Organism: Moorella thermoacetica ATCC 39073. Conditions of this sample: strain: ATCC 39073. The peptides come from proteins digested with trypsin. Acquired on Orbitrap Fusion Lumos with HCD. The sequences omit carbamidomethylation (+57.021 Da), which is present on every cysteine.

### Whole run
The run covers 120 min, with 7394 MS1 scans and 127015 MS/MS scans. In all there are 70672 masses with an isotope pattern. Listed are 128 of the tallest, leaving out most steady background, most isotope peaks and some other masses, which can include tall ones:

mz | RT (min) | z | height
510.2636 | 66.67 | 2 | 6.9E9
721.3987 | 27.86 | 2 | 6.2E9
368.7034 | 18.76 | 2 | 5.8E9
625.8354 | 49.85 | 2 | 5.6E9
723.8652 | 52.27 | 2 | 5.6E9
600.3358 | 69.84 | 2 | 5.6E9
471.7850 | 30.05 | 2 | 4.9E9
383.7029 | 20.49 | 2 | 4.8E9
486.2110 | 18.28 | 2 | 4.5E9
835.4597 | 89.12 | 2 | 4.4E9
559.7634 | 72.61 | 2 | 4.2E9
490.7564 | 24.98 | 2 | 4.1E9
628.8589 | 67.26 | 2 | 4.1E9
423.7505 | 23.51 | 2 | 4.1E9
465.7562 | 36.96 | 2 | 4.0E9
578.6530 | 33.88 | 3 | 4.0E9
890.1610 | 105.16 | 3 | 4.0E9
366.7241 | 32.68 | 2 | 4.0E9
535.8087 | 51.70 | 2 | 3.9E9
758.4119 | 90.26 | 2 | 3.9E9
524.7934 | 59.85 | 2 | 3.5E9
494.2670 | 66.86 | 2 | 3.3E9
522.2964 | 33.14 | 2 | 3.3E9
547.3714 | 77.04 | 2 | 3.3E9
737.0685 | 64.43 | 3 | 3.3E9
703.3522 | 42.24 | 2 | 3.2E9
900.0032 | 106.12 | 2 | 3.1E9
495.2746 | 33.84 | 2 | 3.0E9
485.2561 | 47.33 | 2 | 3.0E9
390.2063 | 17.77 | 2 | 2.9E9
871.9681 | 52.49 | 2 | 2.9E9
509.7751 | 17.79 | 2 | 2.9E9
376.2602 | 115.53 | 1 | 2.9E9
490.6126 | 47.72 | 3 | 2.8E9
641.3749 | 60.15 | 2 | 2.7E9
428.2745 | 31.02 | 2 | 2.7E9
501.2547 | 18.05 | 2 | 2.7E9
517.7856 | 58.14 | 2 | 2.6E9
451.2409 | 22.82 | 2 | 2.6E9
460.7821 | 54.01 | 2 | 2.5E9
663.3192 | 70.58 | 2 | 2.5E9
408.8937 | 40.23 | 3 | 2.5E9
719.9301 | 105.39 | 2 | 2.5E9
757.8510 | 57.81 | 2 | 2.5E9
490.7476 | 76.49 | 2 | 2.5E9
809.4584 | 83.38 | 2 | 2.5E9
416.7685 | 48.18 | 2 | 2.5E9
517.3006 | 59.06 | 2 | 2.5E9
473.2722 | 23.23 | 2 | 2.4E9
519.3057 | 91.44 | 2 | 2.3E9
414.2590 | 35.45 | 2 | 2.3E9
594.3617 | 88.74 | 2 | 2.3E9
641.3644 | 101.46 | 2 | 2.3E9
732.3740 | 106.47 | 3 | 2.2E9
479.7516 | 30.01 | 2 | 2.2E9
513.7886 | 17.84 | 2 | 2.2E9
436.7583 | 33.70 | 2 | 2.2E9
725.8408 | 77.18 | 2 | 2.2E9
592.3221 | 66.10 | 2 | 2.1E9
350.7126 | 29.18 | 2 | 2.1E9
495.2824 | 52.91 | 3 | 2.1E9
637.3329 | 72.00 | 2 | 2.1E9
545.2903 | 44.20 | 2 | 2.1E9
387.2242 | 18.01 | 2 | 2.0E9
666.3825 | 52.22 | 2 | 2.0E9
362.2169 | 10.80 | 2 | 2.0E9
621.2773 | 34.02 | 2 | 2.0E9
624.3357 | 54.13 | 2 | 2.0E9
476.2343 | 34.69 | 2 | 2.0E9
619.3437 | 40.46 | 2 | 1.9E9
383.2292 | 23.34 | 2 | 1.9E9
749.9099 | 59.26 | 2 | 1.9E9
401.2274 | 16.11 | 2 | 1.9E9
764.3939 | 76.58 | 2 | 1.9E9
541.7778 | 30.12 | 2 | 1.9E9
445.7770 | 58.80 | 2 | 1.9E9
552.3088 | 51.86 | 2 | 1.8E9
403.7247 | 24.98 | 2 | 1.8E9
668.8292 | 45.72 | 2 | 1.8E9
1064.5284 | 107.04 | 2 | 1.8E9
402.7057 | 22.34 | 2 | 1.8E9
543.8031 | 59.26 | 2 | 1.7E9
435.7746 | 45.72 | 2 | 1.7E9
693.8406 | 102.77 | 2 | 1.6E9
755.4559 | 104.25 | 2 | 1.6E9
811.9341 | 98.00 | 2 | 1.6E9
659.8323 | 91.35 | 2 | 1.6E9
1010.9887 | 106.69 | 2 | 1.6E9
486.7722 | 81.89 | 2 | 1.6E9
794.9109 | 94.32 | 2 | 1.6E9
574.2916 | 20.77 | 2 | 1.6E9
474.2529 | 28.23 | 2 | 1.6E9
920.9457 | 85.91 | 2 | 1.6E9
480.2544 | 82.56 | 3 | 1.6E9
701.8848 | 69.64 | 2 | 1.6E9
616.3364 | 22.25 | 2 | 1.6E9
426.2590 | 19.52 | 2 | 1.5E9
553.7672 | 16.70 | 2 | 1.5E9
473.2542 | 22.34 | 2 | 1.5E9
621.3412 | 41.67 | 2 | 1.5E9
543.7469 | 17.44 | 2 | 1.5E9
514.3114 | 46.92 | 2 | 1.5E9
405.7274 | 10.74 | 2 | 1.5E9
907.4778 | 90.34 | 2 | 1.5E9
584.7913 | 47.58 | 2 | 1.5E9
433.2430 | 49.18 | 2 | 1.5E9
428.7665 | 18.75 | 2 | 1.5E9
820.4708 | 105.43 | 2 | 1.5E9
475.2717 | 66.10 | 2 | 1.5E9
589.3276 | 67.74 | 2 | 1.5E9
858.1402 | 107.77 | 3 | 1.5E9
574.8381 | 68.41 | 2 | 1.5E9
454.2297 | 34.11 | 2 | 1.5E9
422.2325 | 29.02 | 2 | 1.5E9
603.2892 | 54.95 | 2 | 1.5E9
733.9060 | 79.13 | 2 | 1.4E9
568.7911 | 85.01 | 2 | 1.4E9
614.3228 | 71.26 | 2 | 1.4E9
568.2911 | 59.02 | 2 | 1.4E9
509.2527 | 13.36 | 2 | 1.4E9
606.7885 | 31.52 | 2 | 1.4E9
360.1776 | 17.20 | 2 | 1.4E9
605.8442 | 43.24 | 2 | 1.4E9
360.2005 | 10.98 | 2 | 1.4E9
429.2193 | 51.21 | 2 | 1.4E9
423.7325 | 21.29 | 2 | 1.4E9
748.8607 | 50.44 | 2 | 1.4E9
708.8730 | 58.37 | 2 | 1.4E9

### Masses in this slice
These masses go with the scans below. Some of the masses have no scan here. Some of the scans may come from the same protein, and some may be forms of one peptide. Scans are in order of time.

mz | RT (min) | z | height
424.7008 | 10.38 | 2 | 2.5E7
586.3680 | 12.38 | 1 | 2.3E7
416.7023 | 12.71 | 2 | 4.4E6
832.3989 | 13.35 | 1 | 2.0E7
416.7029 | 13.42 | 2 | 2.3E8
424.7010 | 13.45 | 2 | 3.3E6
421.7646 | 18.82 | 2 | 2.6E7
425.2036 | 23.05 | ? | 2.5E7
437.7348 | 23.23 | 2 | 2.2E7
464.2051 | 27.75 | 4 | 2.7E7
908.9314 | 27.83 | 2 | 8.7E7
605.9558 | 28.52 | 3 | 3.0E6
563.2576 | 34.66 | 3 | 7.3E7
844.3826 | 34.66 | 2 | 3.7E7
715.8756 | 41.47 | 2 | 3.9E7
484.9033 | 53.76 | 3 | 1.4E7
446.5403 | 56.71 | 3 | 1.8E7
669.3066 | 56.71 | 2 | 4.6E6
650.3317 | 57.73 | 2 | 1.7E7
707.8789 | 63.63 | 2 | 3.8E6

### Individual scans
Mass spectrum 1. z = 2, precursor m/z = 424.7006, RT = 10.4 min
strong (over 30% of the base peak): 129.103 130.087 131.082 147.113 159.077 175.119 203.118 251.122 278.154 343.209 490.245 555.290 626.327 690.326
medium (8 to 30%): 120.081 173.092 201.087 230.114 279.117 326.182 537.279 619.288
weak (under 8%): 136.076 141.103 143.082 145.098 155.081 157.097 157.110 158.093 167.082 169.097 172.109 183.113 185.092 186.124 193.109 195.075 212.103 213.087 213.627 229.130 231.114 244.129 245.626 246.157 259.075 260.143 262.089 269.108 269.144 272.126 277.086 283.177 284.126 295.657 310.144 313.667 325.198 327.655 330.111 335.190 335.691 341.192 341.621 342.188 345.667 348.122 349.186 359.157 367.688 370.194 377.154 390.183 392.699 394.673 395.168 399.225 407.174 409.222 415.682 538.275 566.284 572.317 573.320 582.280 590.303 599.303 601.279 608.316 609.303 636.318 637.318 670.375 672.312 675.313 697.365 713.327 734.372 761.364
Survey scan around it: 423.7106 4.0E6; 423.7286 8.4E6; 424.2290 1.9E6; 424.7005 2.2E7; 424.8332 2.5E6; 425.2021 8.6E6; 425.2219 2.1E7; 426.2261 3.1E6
Proposed peptides:
1. SAAEM[Oxidation]PAR, probability 99%
Ion assignments: 175.119 [y1], 246.157 [y2], 343.209 [y3], 490.245 [y4], 245.626 [y4++], 619.288 [y5], 310.144 [y5++], 690.326 [y6], 345.667 [y6++], 761.364 [y7], 159.077 [b2], 230.114 [b3], 359.157 [b4], 157.110 [y1-H2O], 158.093 [y1-NH3], 229.130 [y2-NH3], 325.198 [y3-H2O], 326.182 [y3-NH3], 213.627 [y4-CH4SO++], 555.290 [y5-CH4SO], 601.279 [y5-H2O], 626.327 [y6-CH4SO], 672.312 [y6-H2O], 313.667 [y6-CH4SO++], 697.365 [y7-CH4SO], 212.103 [b3-H2O], 131.082 [a2], 392.699 [prec-CH4SO++], 272.126 [internal AAE], 330.111 [internal AEM[Oxidation]-H2O], 348.122 [internal AEM[Oxidation]]

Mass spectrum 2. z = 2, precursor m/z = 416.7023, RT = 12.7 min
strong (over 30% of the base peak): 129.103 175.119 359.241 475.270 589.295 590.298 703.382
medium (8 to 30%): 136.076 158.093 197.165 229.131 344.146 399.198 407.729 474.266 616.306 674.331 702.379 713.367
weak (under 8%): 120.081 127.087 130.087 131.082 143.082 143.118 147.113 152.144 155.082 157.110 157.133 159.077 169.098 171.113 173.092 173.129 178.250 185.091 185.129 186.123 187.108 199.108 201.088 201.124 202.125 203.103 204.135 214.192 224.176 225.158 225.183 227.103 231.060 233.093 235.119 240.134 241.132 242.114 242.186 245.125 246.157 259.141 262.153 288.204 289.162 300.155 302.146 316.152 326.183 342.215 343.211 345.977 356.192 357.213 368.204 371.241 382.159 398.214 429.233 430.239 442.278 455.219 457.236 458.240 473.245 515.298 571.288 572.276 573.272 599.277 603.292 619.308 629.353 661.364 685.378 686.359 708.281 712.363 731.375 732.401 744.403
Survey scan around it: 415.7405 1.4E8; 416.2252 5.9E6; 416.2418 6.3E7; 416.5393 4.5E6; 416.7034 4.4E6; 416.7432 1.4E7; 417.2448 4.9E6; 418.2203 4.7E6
Relative to scan 1, the neutral mass is about 16.00 Da lighter. Recurring here: scan 1's b2, y1, y2 and y3. Shifted by that mass: that scan's y5 to 603.292, y6 to 674.331.
Proposed peptides:
1. SAAEMPAR, probability 90%
Ion assignments: 175.119 [y1], 246.157 [y2], 343.211 [y3], 603.292 [y5], 674.331 [y6], 159.077 [b2], 157.110 [y1-H2O], 158.093 [y1-NH3], 229.131 [y2-NH3], 326.183 [y3-NH3], 131.082 [a2]
Likely co-fragmented peptide: KIDDIAR, 2+, precursor 415.74. Ions: 242.186 [b2], 357.213 [b3], 359.241 [y3], 474.266 [y4], 589.295 [y5], 702.379 [y6]

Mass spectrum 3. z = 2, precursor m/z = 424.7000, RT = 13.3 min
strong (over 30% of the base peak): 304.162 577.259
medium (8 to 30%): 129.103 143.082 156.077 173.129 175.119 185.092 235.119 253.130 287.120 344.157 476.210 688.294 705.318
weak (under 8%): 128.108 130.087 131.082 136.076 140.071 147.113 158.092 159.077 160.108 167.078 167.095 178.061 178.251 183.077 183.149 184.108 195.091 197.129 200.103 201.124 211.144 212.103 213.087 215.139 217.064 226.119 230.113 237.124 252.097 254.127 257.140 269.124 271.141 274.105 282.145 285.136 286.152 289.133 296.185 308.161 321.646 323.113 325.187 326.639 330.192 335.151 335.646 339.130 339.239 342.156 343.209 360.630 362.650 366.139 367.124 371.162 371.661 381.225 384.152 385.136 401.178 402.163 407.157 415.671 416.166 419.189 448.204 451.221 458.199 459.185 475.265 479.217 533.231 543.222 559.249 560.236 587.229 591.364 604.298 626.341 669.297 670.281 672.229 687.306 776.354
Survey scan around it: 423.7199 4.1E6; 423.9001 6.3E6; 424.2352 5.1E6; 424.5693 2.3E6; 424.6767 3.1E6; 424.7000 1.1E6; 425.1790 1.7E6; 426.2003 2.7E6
The same precursor as scan 1, but 3 min later. Shared peaks include scan 1's b2, b3, y1 and y3.
Proposed peptides:
1. SAAEM[Oxidation]PAR, probability 85%
Ion assignments: 175.119 [y1], 343.209 [y3], 159.077 [b2], 230.113 [b3], 158.092 [y1-NH3], 212.103 [b3-H2O], 131.082 [a2]

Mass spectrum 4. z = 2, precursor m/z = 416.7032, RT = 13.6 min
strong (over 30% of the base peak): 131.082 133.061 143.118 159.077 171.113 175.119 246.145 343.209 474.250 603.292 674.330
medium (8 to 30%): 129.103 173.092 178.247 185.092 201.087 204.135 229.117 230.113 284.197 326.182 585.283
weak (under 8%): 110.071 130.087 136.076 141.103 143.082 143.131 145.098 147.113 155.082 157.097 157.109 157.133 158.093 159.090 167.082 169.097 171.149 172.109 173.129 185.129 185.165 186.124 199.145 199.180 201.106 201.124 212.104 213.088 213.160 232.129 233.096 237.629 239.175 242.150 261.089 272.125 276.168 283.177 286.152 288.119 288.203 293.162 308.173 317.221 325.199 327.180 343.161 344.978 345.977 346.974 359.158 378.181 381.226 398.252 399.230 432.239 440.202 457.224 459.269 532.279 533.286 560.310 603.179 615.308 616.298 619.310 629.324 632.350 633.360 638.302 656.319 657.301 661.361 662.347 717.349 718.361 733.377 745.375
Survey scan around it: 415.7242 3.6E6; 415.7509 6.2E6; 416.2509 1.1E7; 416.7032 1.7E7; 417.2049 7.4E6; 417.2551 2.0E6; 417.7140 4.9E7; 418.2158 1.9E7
The same precursor as scan 2. Recurring here: that scan's b2, y1, y3, y5 and y6.
Proposed peptides:
1. SAAEMPAR, probability 99%
Ion assignments: 175.119 [y1], 343.209 [y3], 474.250 [y4], 237.629 [y4++], 603.292 [y5], 674.330 [y6], 159.077 [b2], 230.113 [b3], 359.158 [b4], 157.109 [y1-H2O], 158.093 [y1-NH3], 325.199 [y3-H2O], 326.182 [y3-NH3], 457.224 [y4-NH3], 229.117 [y4-NH3++], 585.283 [y5-H2O], 656.319 [y6-H2O], 657.301 [y6-NH3], 212.104 [b3-H2O], 131.082 [a2], 141.103 [internal PA-CO], 143.082 [internal AA], 169.097 [internal PA], 173.092 [internal AE-CO], 201.087 [internal AE], 233.096 [internal EM-CO], 261.089 [internal EM], 272.125 [internal AAE]

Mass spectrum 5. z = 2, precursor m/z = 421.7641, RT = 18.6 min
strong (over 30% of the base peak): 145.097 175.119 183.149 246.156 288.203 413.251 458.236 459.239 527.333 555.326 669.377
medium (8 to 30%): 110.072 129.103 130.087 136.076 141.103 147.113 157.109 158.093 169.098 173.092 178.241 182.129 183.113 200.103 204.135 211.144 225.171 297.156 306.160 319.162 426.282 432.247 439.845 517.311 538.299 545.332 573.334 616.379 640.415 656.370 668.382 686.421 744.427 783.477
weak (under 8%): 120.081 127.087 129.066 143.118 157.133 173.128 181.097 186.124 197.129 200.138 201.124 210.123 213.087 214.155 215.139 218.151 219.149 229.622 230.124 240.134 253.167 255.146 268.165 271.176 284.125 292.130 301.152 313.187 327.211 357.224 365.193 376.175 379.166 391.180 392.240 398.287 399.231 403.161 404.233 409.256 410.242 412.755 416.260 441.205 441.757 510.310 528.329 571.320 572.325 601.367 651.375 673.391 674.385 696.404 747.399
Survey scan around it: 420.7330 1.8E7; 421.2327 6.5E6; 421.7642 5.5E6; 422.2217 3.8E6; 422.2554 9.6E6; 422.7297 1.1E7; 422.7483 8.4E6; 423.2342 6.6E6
Proposed peptides:
1. RLGVEIR, probability 99%
Ion assignments: 175.119 [y1], 288.203 [y2], 573.334 [y5], 686.421 [y6], 327.211 [b3], 426.282 [b4], 555.326 [b5], 157.109 [y1-H2O], 158.093 [y1-NH3], 271.176 [y2-NH3], 399.231 [y3-H2O], 253.167 [b2-NH3], 409.256 [b4-NH3], 538.299 [b5-NH3], 398.287 [a4], 527.333 [a5], 412.755 [prec-H2O++], 413.251 [prec-NH3++]
Likely co-fragmented peptide: PAQILDGK, 2+, precursor 421.24. Ions: 147.113 [y1], 169.098 [b2], 204.135 [y2], 297.156 [b3], 319.162 [y3], 410.242 [b4], 432.247 [y4], 545.332 [y5], 673.391 [y6], 744.427 [y7]

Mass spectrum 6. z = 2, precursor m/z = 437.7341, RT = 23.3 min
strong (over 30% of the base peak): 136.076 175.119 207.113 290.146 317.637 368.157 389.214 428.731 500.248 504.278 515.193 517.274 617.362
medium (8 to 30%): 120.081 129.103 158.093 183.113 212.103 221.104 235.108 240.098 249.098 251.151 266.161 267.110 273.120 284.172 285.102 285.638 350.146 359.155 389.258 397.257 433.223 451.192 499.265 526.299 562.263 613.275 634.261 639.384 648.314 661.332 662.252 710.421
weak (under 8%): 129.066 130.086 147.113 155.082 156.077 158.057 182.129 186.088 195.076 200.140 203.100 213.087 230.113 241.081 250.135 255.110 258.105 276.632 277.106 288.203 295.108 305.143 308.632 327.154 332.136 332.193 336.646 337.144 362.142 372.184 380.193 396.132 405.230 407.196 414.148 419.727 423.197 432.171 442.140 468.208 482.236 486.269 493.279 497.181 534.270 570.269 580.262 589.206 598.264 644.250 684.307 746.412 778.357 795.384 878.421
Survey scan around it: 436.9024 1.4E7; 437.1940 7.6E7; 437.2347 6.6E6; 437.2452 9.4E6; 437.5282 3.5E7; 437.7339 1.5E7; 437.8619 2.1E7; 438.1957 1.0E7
Proposed peptides:
1. QEIDTIR, probability 75%
2. QEIDTLR, probability 20%
The sequence fits with Ile and with Leu.
Ion assignments for the leading candidate: 175.119 [y1], 288.203 [y2], 504.278 [y4], 617.362 [y5], 746.412 [y6], 158.093 [y1-NH3], 486.269 [y4-H2O], 240.098 [b2-H2O], 241.081 [b2-NH3], 468.208 [b4-H2O], 230.113 [a2], 428.731 [prec-H2O++]
Likely co-fragmented peptide: TEHM[Oxidation]FMQVDR, 3+, precursor 437.19. Ions: 290.146 [y2], 368.157 [b3], 389.214 [y3], 515.193 [b4], 517.274 [y4], 648.314 [y5], 795.384 [y6]

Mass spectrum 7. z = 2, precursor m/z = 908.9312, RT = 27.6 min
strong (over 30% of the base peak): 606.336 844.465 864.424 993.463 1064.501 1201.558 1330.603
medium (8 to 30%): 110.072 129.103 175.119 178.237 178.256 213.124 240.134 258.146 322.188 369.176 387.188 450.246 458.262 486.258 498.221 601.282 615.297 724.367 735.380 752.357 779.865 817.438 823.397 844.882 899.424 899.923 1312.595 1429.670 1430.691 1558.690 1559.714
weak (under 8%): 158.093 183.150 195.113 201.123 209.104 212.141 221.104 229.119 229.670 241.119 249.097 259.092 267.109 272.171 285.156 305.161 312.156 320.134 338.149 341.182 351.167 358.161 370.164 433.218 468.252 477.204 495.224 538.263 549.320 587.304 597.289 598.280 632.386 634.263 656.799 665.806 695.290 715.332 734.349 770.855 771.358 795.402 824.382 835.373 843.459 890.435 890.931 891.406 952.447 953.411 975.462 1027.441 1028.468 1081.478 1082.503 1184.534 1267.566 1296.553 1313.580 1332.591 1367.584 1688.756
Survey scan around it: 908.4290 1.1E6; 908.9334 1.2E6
Proposed peptides:
1. KEEVEHAEEEGVQFR picked at isotope +1, probability 99%
Ion assignments: 175.119 [y1], 322.188 [y2], 450.246 [y3], 549.320 [y4], 606.336 [y5], 735.380 [y6], 864.424 [y7], 993.463 [y8], 1064.501 [y9], 1201.558 [y10], 601.282 [y10++], 1330.603 [y11], 665.806 [y11++], 1429.670 [y12], 715.332 [y12++], 779.865 [y13++], 258.146 [b2], 387.188 [b3], 486.258 [b4], 615.297 [b5], 752.357 [b6], 823.397 [b7], 952.447 [b8], 1081.478 [b9], 158.093 [y1-NH3], 305.161 [y2-NH3], 433.218 [y3-NH3], 975.462 [y8-H2O], 1184.534 [y10-NH3], 1312.595 [y11-H2O], 1313.580 [y11-NH3], 656.799 [y11-H2O++], 770.855 [y13-H2O++], 771.358 [y13-NH3++], 835.373 [y14-H2O++], 240.134 [b2-H2O], 241.119 [b2-NH3], 369.176 [b3-H2O], 370.164 [b3-NH3], 468.252 [b4-H2O], 597.289 [b5-H2O], 598.280 [b5-NH3], 734.349 [b6-H2O], 458.262 [a4], 587.304 [a5], 724.367 [a6], 795.402 [a7], 899.424 [prec-H2O++], 899.923 [prec-NH3++], 201.123 [internal EV-CO], 209.104 [internal HA], 229.119 [internal EV], 249.097 [internal EH-H2O], 259.092 [internal EE], 267.109 [internal EH], 285.156 [internal GVQ], 320.134 [internal EHA-H2O], 338.149 [internal EHA], 358.161 [internal EEV], 495.224 [internal EVEH], 110.072 [immonium H]

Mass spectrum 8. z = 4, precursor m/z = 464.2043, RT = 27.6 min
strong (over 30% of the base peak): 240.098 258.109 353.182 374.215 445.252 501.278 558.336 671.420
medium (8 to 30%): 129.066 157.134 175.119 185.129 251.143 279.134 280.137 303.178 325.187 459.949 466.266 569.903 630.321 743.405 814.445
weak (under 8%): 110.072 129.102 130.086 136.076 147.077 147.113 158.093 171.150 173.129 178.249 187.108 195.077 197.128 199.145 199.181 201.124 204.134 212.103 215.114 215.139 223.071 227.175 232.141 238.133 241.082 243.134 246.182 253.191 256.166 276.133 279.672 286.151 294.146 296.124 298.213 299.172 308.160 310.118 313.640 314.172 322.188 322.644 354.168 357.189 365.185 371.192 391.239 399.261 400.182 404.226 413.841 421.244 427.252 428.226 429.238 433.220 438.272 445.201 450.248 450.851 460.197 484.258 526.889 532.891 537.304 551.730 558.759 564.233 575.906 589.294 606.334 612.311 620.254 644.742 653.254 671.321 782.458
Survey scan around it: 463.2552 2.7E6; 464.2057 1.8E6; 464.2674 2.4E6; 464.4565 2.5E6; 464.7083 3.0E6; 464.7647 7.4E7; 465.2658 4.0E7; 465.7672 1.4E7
Proposed peptides:
1. KEEVEHAEEEGVQFR with a calcium ion in place of two protons (+37.947 Da) (unlocalised), probability 40%
Ion assignments: 175.119 [y1], 322.188 [y2], 450.248 [y3], 606.334 [y5], 551.730 [y9++], 620.254 [y10++], 413.841 [y10+++], 532.891 [y13+++], 575.906 [y14+++], 653.254 [b11++], 158.093 [y1-NH3], 433.220 [y3-NH3], 644.742 [b11-NH3++], 459.949 [prec-NH3++++], 110.072 [immonium H], 460.197 [prec-NH3++++ isotope]

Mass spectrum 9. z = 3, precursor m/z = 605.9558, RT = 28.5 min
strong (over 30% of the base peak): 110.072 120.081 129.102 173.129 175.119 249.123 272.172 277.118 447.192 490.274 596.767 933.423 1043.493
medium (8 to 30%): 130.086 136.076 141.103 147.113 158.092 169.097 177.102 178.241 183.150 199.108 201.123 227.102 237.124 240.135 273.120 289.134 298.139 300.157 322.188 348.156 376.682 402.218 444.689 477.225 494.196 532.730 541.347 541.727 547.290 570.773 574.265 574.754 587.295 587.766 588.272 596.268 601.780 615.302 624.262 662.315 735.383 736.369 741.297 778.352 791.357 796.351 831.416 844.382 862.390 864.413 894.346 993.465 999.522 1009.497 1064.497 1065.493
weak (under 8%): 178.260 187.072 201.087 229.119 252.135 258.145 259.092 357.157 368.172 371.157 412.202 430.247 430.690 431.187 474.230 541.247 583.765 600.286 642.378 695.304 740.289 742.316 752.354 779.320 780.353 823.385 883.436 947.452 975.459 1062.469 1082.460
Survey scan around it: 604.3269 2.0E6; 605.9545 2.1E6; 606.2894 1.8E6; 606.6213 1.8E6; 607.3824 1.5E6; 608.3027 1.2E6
Proposed peptides:
1. KEEVEHAEEEGVQFR, probability 99%
Ion assignments: 175.119 [y1], 322.188 [y2], 735.383 [y6], 864.413 [y7], 993.465 [y8], 1064.497 [y9], 844.382 [y14++], 258.145 [b2], 615.302 [b5], 752.354 [b6], 376.682 [b6++], 823.385 [b7], 412.202 [b7++], 541.247 [b9++], 158.092 [y1-NH3], 975.459 [y8-H2O], 240.135 [b2-H2O], 368.172 [b6-NH3++], 532.730 [b9-NH3++], 596.767 [b10-H2O++], 600.286 [prec-NH3+++], 110.072 [immonium H], 120.081 [immonium F], 1065.493 [y9 isotope]
Likely co-fragmented peptide: FEAAEDVSGER, 2+, precursor 605.27. Ions: 277.118 [b2], 348.156 [b3], 662.315 [y6], 791.357 [y7], 862.390 [y8], 933.423 [y9], 1062.469 [y10]

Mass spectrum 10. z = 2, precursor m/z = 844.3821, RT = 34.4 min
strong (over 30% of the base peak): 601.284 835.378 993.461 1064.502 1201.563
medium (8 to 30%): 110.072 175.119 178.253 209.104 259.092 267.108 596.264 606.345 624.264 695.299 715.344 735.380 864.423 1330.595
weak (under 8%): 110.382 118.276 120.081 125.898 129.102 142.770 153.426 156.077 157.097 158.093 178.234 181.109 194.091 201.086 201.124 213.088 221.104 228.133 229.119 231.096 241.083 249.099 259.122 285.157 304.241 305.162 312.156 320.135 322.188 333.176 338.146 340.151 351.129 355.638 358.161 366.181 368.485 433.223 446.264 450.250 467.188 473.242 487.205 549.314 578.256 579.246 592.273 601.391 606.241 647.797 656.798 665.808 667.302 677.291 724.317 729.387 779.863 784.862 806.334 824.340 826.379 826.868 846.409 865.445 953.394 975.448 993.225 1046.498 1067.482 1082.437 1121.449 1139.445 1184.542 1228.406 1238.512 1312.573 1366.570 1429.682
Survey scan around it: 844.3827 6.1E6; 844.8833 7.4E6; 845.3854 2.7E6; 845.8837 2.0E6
Relative to scan 9, this peptide measures about 128.10 Da lighter. Shared peaks include that scan's y1, y2, y6, y7, y8 and y9. Moved by the same mass: that scan's b5 to 487.205 (b4 here), b6 to 624.264 (b5 here), b7 to 695.299 (b6 here).
Proposed peptides:
1. EEVEHAEEEGVQFR, probability 99%
Ion assignments: 175.119 [y1], 322.188 [y2], 450.250 [y3], 549.314 [y4], 606.345 [y5], 735.380 [y6], 864.423 [y7], 993.461 [y8], 1064.502 [y9], 1201.563 [y10], 601.284 [y10++], 1330.595 [y11], 665.808 [y11++], 1429.682 [y12], 715.344 [y12++], 779.863 [y13++], 259.092 [b2], 358.161 [b3], 487.205 [b4], 624.264 [b5], 695.299 [b6], 824.340 [b7], 953.394 [b8], 1082.437 [b9], 1139.445 [b10], 1238.512 [b11], 1366.570 [b12], 158.093 [y1-NH3], 305.162 [y2-NH3], 433.223 [y3-NH3], 846.409 [y7-H2O], 975.448 [y8-H2O], 1046.498 [y9-H2O], 1184.542 [y10-NH3], 592.273 [y10-H2O++], 656.798 [y11-H2O++], 241.083 [b2-H2O], 340.151 [b3-H2O], 677.291 [b6-H2O], 806.334 [b7-H2O], 1121.449 [b10-H2O], 231.096 [a2], 596.264 [a5], 667.302 [a6], 835.378 [prec-H2O++], 129.102 [internal GV-CO], 157.097 [internal GV], 181.109 [internal HA-CO], 201.086 [internal AE], 201.124 [internal EV-CO], 209.104 [internal HA], 228.133 [internal VQ], 229.119 [internal EV], 249.099 [internal EH-H2O], 267.108 [internal EH], 285.157 [internal GVQ], 320.135 [internal EHA-H2O], 338.146 [internal EHA], 366.181 [internal VEH], 467.188 [internal EHAE], 110.072 [immonium H], 120.081 [immonium F]

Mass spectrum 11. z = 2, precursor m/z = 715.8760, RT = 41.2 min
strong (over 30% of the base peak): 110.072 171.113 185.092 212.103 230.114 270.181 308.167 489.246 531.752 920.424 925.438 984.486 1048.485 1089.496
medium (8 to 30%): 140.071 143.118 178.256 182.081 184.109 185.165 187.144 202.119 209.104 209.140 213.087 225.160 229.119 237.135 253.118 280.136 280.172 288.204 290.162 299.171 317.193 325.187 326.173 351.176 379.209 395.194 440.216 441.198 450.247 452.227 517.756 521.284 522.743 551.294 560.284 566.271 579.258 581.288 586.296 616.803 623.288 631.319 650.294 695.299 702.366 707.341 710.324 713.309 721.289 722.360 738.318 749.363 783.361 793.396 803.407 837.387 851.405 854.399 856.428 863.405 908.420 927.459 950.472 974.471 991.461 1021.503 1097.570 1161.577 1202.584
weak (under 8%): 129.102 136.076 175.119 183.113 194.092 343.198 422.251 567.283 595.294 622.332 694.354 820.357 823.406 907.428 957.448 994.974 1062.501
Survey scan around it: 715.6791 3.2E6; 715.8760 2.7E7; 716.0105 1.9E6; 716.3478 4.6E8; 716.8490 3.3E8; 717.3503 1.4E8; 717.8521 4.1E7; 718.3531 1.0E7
Proposed peptides:
1. VAVIGAGNVAM[Oxidation]DAAR, probability 99%
Ion assignments: 175.119 [y1], 317.193 [y3], 579.258 [y5], 650.294 [y6], 749.363 [y7], 863.405 [y8], 920.424 [y9], 991.461 [y10], 1048.485 [y11], 1161.577 [y12], 581.288 [y12++], 171.113 [b2], 270.181 [b3], 586.296 [y6-CH4SO], 856.428 [y9-CH4SO], 927.459 [y10-CH4SO], 984.486 [y11-CH4SO], 1097.570 [y12-CH4SO], 143.118 [a2]

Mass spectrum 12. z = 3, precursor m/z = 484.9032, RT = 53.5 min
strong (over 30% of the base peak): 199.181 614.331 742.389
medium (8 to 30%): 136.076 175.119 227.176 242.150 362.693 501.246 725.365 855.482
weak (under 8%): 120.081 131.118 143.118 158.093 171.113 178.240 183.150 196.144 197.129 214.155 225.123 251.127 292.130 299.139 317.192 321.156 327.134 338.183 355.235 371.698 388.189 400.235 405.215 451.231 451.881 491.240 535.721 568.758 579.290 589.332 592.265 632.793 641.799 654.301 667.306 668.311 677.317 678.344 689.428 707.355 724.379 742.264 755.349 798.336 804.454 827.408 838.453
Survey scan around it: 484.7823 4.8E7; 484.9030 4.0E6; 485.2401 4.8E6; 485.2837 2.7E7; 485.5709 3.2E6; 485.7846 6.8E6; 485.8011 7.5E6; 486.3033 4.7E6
Proposed peptides:
1. VAVIGAGNVAMDAAR and a calcium ion in place of two protons (+37.947 Da), position not fixed by the fragments, probability 40%
Ion assignments: 175.119 [y1], 317.192 [y3], 535.721 [y11++], 592.265 [y12++], 641.799 [y13++], 677.317 [y14++], 451.881 [y14+++], 171.113 [b2], 158.093 [y1-NH3], 632.793 [y13-H2O++], 668.311 [y14-H2O++], 143.118 [a2]

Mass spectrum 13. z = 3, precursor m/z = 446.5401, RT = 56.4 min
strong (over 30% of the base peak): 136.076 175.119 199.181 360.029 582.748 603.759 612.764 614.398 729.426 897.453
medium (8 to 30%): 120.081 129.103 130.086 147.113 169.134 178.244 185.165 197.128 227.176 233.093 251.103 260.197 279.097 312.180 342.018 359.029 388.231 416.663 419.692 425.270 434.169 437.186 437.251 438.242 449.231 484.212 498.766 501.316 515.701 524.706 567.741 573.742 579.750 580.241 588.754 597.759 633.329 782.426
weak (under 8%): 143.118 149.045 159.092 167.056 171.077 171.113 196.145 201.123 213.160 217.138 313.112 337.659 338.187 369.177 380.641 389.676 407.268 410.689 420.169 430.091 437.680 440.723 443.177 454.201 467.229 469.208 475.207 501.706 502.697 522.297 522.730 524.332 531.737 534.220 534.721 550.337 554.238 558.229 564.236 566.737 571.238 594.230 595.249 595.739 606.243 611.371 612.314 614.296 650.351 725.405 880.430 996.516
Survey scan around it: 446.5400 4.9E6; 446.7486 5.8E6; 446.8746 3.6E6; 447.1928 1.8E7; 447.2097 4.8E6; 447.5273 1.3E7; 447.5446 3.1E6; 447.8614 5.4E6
Proposed peptides:
1. LGAEESYIVYR with a calcium ion in place of two protons (+37.947 Da); the site is not settled, probability 90%
Ion assignments: 175.119 [y1], 437.251 [y3], 550.337 [y4], 484.212 [y7++], 612.764 [y10++], 171.113 [b2], 782.426 [y6-H2O], 475.207 [y7-H2O++], 603.759 [y10-H2O++], 143.118 [a2], 136.076 [immonium Y]

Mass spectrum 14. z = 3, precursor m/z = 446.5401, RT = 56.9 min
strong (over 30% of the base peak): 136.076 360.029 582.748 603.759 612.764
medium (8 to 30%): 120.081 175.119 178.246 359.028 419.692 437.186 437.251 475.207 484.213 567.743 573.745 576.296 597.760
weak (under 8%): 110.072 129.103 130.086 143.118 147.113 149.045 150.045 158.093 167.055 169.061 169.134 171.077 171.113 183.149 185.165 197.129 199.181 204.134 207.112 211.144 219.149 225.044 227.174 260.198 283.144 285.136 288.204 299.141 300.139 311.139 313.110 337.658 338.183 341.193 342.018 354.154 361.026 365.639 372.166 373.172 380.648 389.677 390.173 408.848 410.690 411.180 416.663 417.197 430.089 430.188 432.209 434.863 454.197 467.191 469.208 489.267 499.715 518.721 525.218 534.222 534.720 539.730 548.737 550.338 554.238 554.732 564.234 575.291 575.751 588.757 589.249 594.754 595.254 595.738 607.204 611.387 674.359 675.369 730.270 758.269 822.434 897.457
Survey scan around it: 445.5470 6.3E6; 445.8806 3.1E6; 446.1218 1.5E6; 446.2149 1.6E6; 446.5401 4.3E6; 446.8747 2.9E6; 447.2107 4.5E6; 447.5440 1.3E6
Same precursor as scan 13. Recurring here: that scan's b2, y1, y3, y4, y7++ and y10++.
Proposed peptides:
1. LGAEESYIVYR with a calcium ion in place of two protons (+37.947 Da); the site is not settled, probability 90%
Ion assignments: 175.119 [y1], 338.183 [y2], 437.251 [y3], 550.338 [y4], 484.213 [y7++], 548.737 [y8++], 612.764 [y10++], 408.848 [y10+++], 171.113 [b2], 158.093 [y1-NH3], 475.207 [y7-H2O++], 539.730 [y8-H2O++], 603.759 [y10-H2O++], 607.204 [b6-H2O], 143.118 [a2], 136.076 [immonium Y]

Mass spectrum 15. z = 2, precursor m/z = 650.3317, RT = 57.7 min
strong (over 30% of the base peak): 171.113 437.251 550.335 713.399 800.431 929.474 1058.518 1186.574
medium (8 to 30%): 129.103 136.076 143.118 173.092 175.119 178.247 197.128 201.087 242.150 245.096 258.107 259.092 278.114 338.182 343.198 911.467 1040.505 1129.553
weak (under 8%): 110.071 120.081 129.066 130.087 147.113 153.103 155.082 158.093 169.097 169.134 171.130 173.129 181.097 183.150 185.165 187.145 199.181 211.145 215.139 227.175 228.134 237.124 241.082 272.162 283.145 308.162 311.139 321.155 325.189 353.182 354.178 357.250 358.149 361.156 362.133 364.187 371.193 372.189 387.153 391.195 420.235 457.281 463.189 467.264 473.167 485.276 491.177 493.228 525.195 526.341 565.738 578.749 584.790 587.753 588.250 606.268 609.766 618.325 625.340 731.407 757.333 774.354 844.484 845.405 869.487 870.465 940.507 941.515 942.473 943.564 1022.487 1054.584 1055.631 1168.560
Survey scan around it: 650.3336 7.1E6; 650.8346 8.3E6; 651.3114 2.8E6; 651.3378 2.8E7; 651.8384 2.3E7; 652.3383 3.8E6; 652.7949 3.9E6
Relative to scan 13, the neutral mass is about 37.95 Da lighter. The peaks in common include scan 13's b2, y1, y3 and y4.
Proposed peptides:
1. LGAEESYIVYR, probability 99%
Ion assignments: 175.119 [y1], 338.182 [y2], 437.251 [y3], 550.335 [y4], 713.399 [y5], 800.431 [y6], 929.474 [y7], 1058.518 [y8], 1129.553 [y9], 1186.574 [y10], 171.113 [b2], 242.150 [b3], 371.193 [b4], 158.093 [y1-NH3], 321.155 [y2-NH3], 911.467 [y7-H2O], 1040.505 [y8-H2O], 1168.560 [y10-H2O], 584.790 [y10-H2O++], 153.103 [b2-H2O], 353.182 [b4-H2O], 845.405 [b8-H2O], 143.118 [a2], 343.198 [a4], 129.066 [internal GA], 173.092 [internal AE-CO], 201.087 [internal AE], 241.082 [internal EE-H2O], 258.107 [internal GAE], 259.092 [internal EE], 364.187 [internal SYI], 387.153 [internal GAEE], 493.228 [internal ESYI], 136.076 [immonium Y]

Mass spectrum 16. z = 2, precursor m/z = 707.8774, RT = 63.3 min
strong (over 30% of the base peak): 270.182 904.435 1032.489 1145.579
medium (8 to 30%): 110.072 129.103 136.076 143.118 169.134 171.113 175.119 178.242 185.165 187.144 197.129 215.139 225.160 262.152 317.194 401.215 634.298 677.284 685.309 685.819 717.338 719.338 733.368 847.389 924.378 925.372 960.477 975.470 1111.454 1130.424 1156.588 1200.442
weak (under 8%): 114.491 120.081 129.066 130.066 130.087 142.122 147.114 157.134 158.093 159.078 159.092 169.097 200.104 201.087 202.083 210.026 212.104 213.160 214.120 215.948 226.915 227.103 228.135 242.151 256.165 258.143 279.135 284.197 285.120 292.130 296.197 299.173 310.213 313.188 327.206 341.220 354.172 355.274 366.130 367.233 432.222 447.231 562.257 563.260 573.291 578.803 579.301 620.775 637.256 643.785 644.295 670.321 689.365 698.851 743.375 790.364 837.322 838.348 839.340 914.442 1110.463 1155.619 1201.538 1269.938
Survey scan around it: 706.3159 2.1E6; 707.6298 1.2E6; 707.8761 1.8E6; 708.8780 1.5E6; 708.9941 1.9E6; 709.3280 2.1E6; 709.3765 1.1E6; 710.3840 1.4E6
Relative to scan 11, the neutral mass is about 16.00 Da lighter. Recurring here: that scan's b2, b3, y1 and y3. Moved by the same mass: scan 11's y5 to 563.260, y6 to 634.298, y7 to 733.368, y9 to 904.435, y10 to 975.470.
Proposed peptides:
1. VAVIGAGNVAMDAAR, probability 99%
Ion assignments: 175.119 [y1], 317.194 [y3], 432.222 [y4], 563.260 [y5], 634.298 [y6], 733.368 [y7], 904.435 [y9], 975.470 [y10], 1032.489 [y11], 1145.579 [y12], 573.291 [y12++], 171.113 [b2], 270.182 [b3], 158.093 [y1-NH3], 143.118 [a2], 242.151 [internal IGA], 284.197 [internal AVI], 299.173 [internal IGAG], 341.220 [internal AVIG]

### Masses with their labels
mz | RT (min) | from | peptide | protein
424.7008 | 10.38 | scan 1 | SAAEM[Oxidation]PAR | Sulfide dehydrogenase (Flavoprotein) subunit SudA (Q2RIB3)
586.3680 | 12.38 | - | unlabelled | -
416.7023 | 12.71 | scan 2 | SAAEMPAR | Sulfide dehydrogenase (Flavoprotein) subunit SudA (Q2RIB3)
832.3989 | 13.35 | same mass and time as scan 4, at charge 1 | SAAEMPAR | Sulfide dehydrogenase (Flavoprotein) subunit SudA (Q2RIB3)
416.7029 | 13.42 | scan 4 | SAAEMPAR | Sulfide dehydrogenase (Flavoprotein) subunit SudA (Q2RIB3)
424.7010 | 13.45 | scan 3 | SAAEM[Oxidation]PAR | Sulfide dehydrogenase (Flavoprotein) subunit SudA (Q2RIB3)
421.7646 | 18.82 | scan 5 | RLGVEIR | Sulfide dehydrogenase (Flavoprotein) subunit SudA (Q2RIB3)
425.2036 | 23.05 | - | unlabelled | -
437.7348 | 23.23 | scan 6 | QEIDTIR (I or L uncertain) | Sulfide dehydrogenase (Flavoprotein) subunit SudA (Q2RIB3)
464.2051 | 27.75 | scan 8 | KEEVEHAEEEGVQFR, carrying a calcium ion in place of two protons (+37.947 Da) at an undetermined site (only a guess) | Sulfide dehydrogenase (Flavoprotein) subunit SudA (Q2RIB3), if the peptide is right
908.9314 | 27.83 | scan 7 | KEEVEHAEEEGVQFR picked at isotope +1 | Sulfide dehydrogenase (Flavoprotein) subunit SudA (Q2RIB3)
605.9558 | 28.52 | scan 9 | KEEVEHAEEEGVQFR | Sulfide dehydrogenase (Flavoprotein) subunit SudA (Q2RIB3)
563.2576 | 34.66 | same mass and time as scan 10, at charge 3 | EEVEHAEEEGVQFR | Sulfide dehydrogenase (Flavoprotein) subunit SudA (Q2RIB3)
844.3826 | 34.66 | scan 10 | EEVEHAEEEGVQFR | Sulfide dehydrogenase (Flavoprotein) subunit SudA (Q2RIB3)
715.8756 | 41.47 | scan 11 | VAVIGAGNVAM[Oxidation]DAAR | Sulfide dehydrogenase (Flavoprotein) subunit SudA (Q2RIB3)
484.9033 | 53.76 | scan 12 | VAVIGAGNVAMDAAR plus a calcium ion in place of two protons (+37.947 Da), site not determined (only a guess) | Sulfide dehydrogenase (Flavoprotein) subunit SudA (Q2RIB3), if the peptide is right
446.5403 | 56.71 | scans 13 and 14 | LGAEESYIVYR, carrying a calcium ion in place of two protons (+37.947 Da) at an undetermined site | Sulfide dehydrogenase (Flavoprotein) subunit SudA (Q2RIB3)
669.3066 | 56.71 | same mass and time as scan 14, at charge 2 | LGAEESYIVYR plus a calcium ion in place of two protons (+37.947 Da), site not determined | Sulfide dehydrogenase (Flavoprotein) subunit SudA (Q2RIB3)
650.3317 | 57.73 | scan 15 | LGAEESYIVYR | Sulfide dehydrogenase (Flavoprotein) subunit SudA (Q2RIB3)
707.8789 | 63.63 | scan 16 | VAVIGAGNVAMDAAR | Sulfide dehydrogenase (Flavoprotein) subunit SudA (Q2RIB3)

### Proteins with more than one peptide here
- Scans 1, 2, 3, 4, 5, 6, 7, 9, 10, 11, 13, 14, 15 and 16: 7 peptides of Sulfide dehydrogenase (Flavoprotein) subunit SudA (Moth_1517, Q2RIB3). These scans cover residues 195-208, 283-297, 302-312 and 314-336 of its 463 residues. Scans 8 and 12 may belong here too.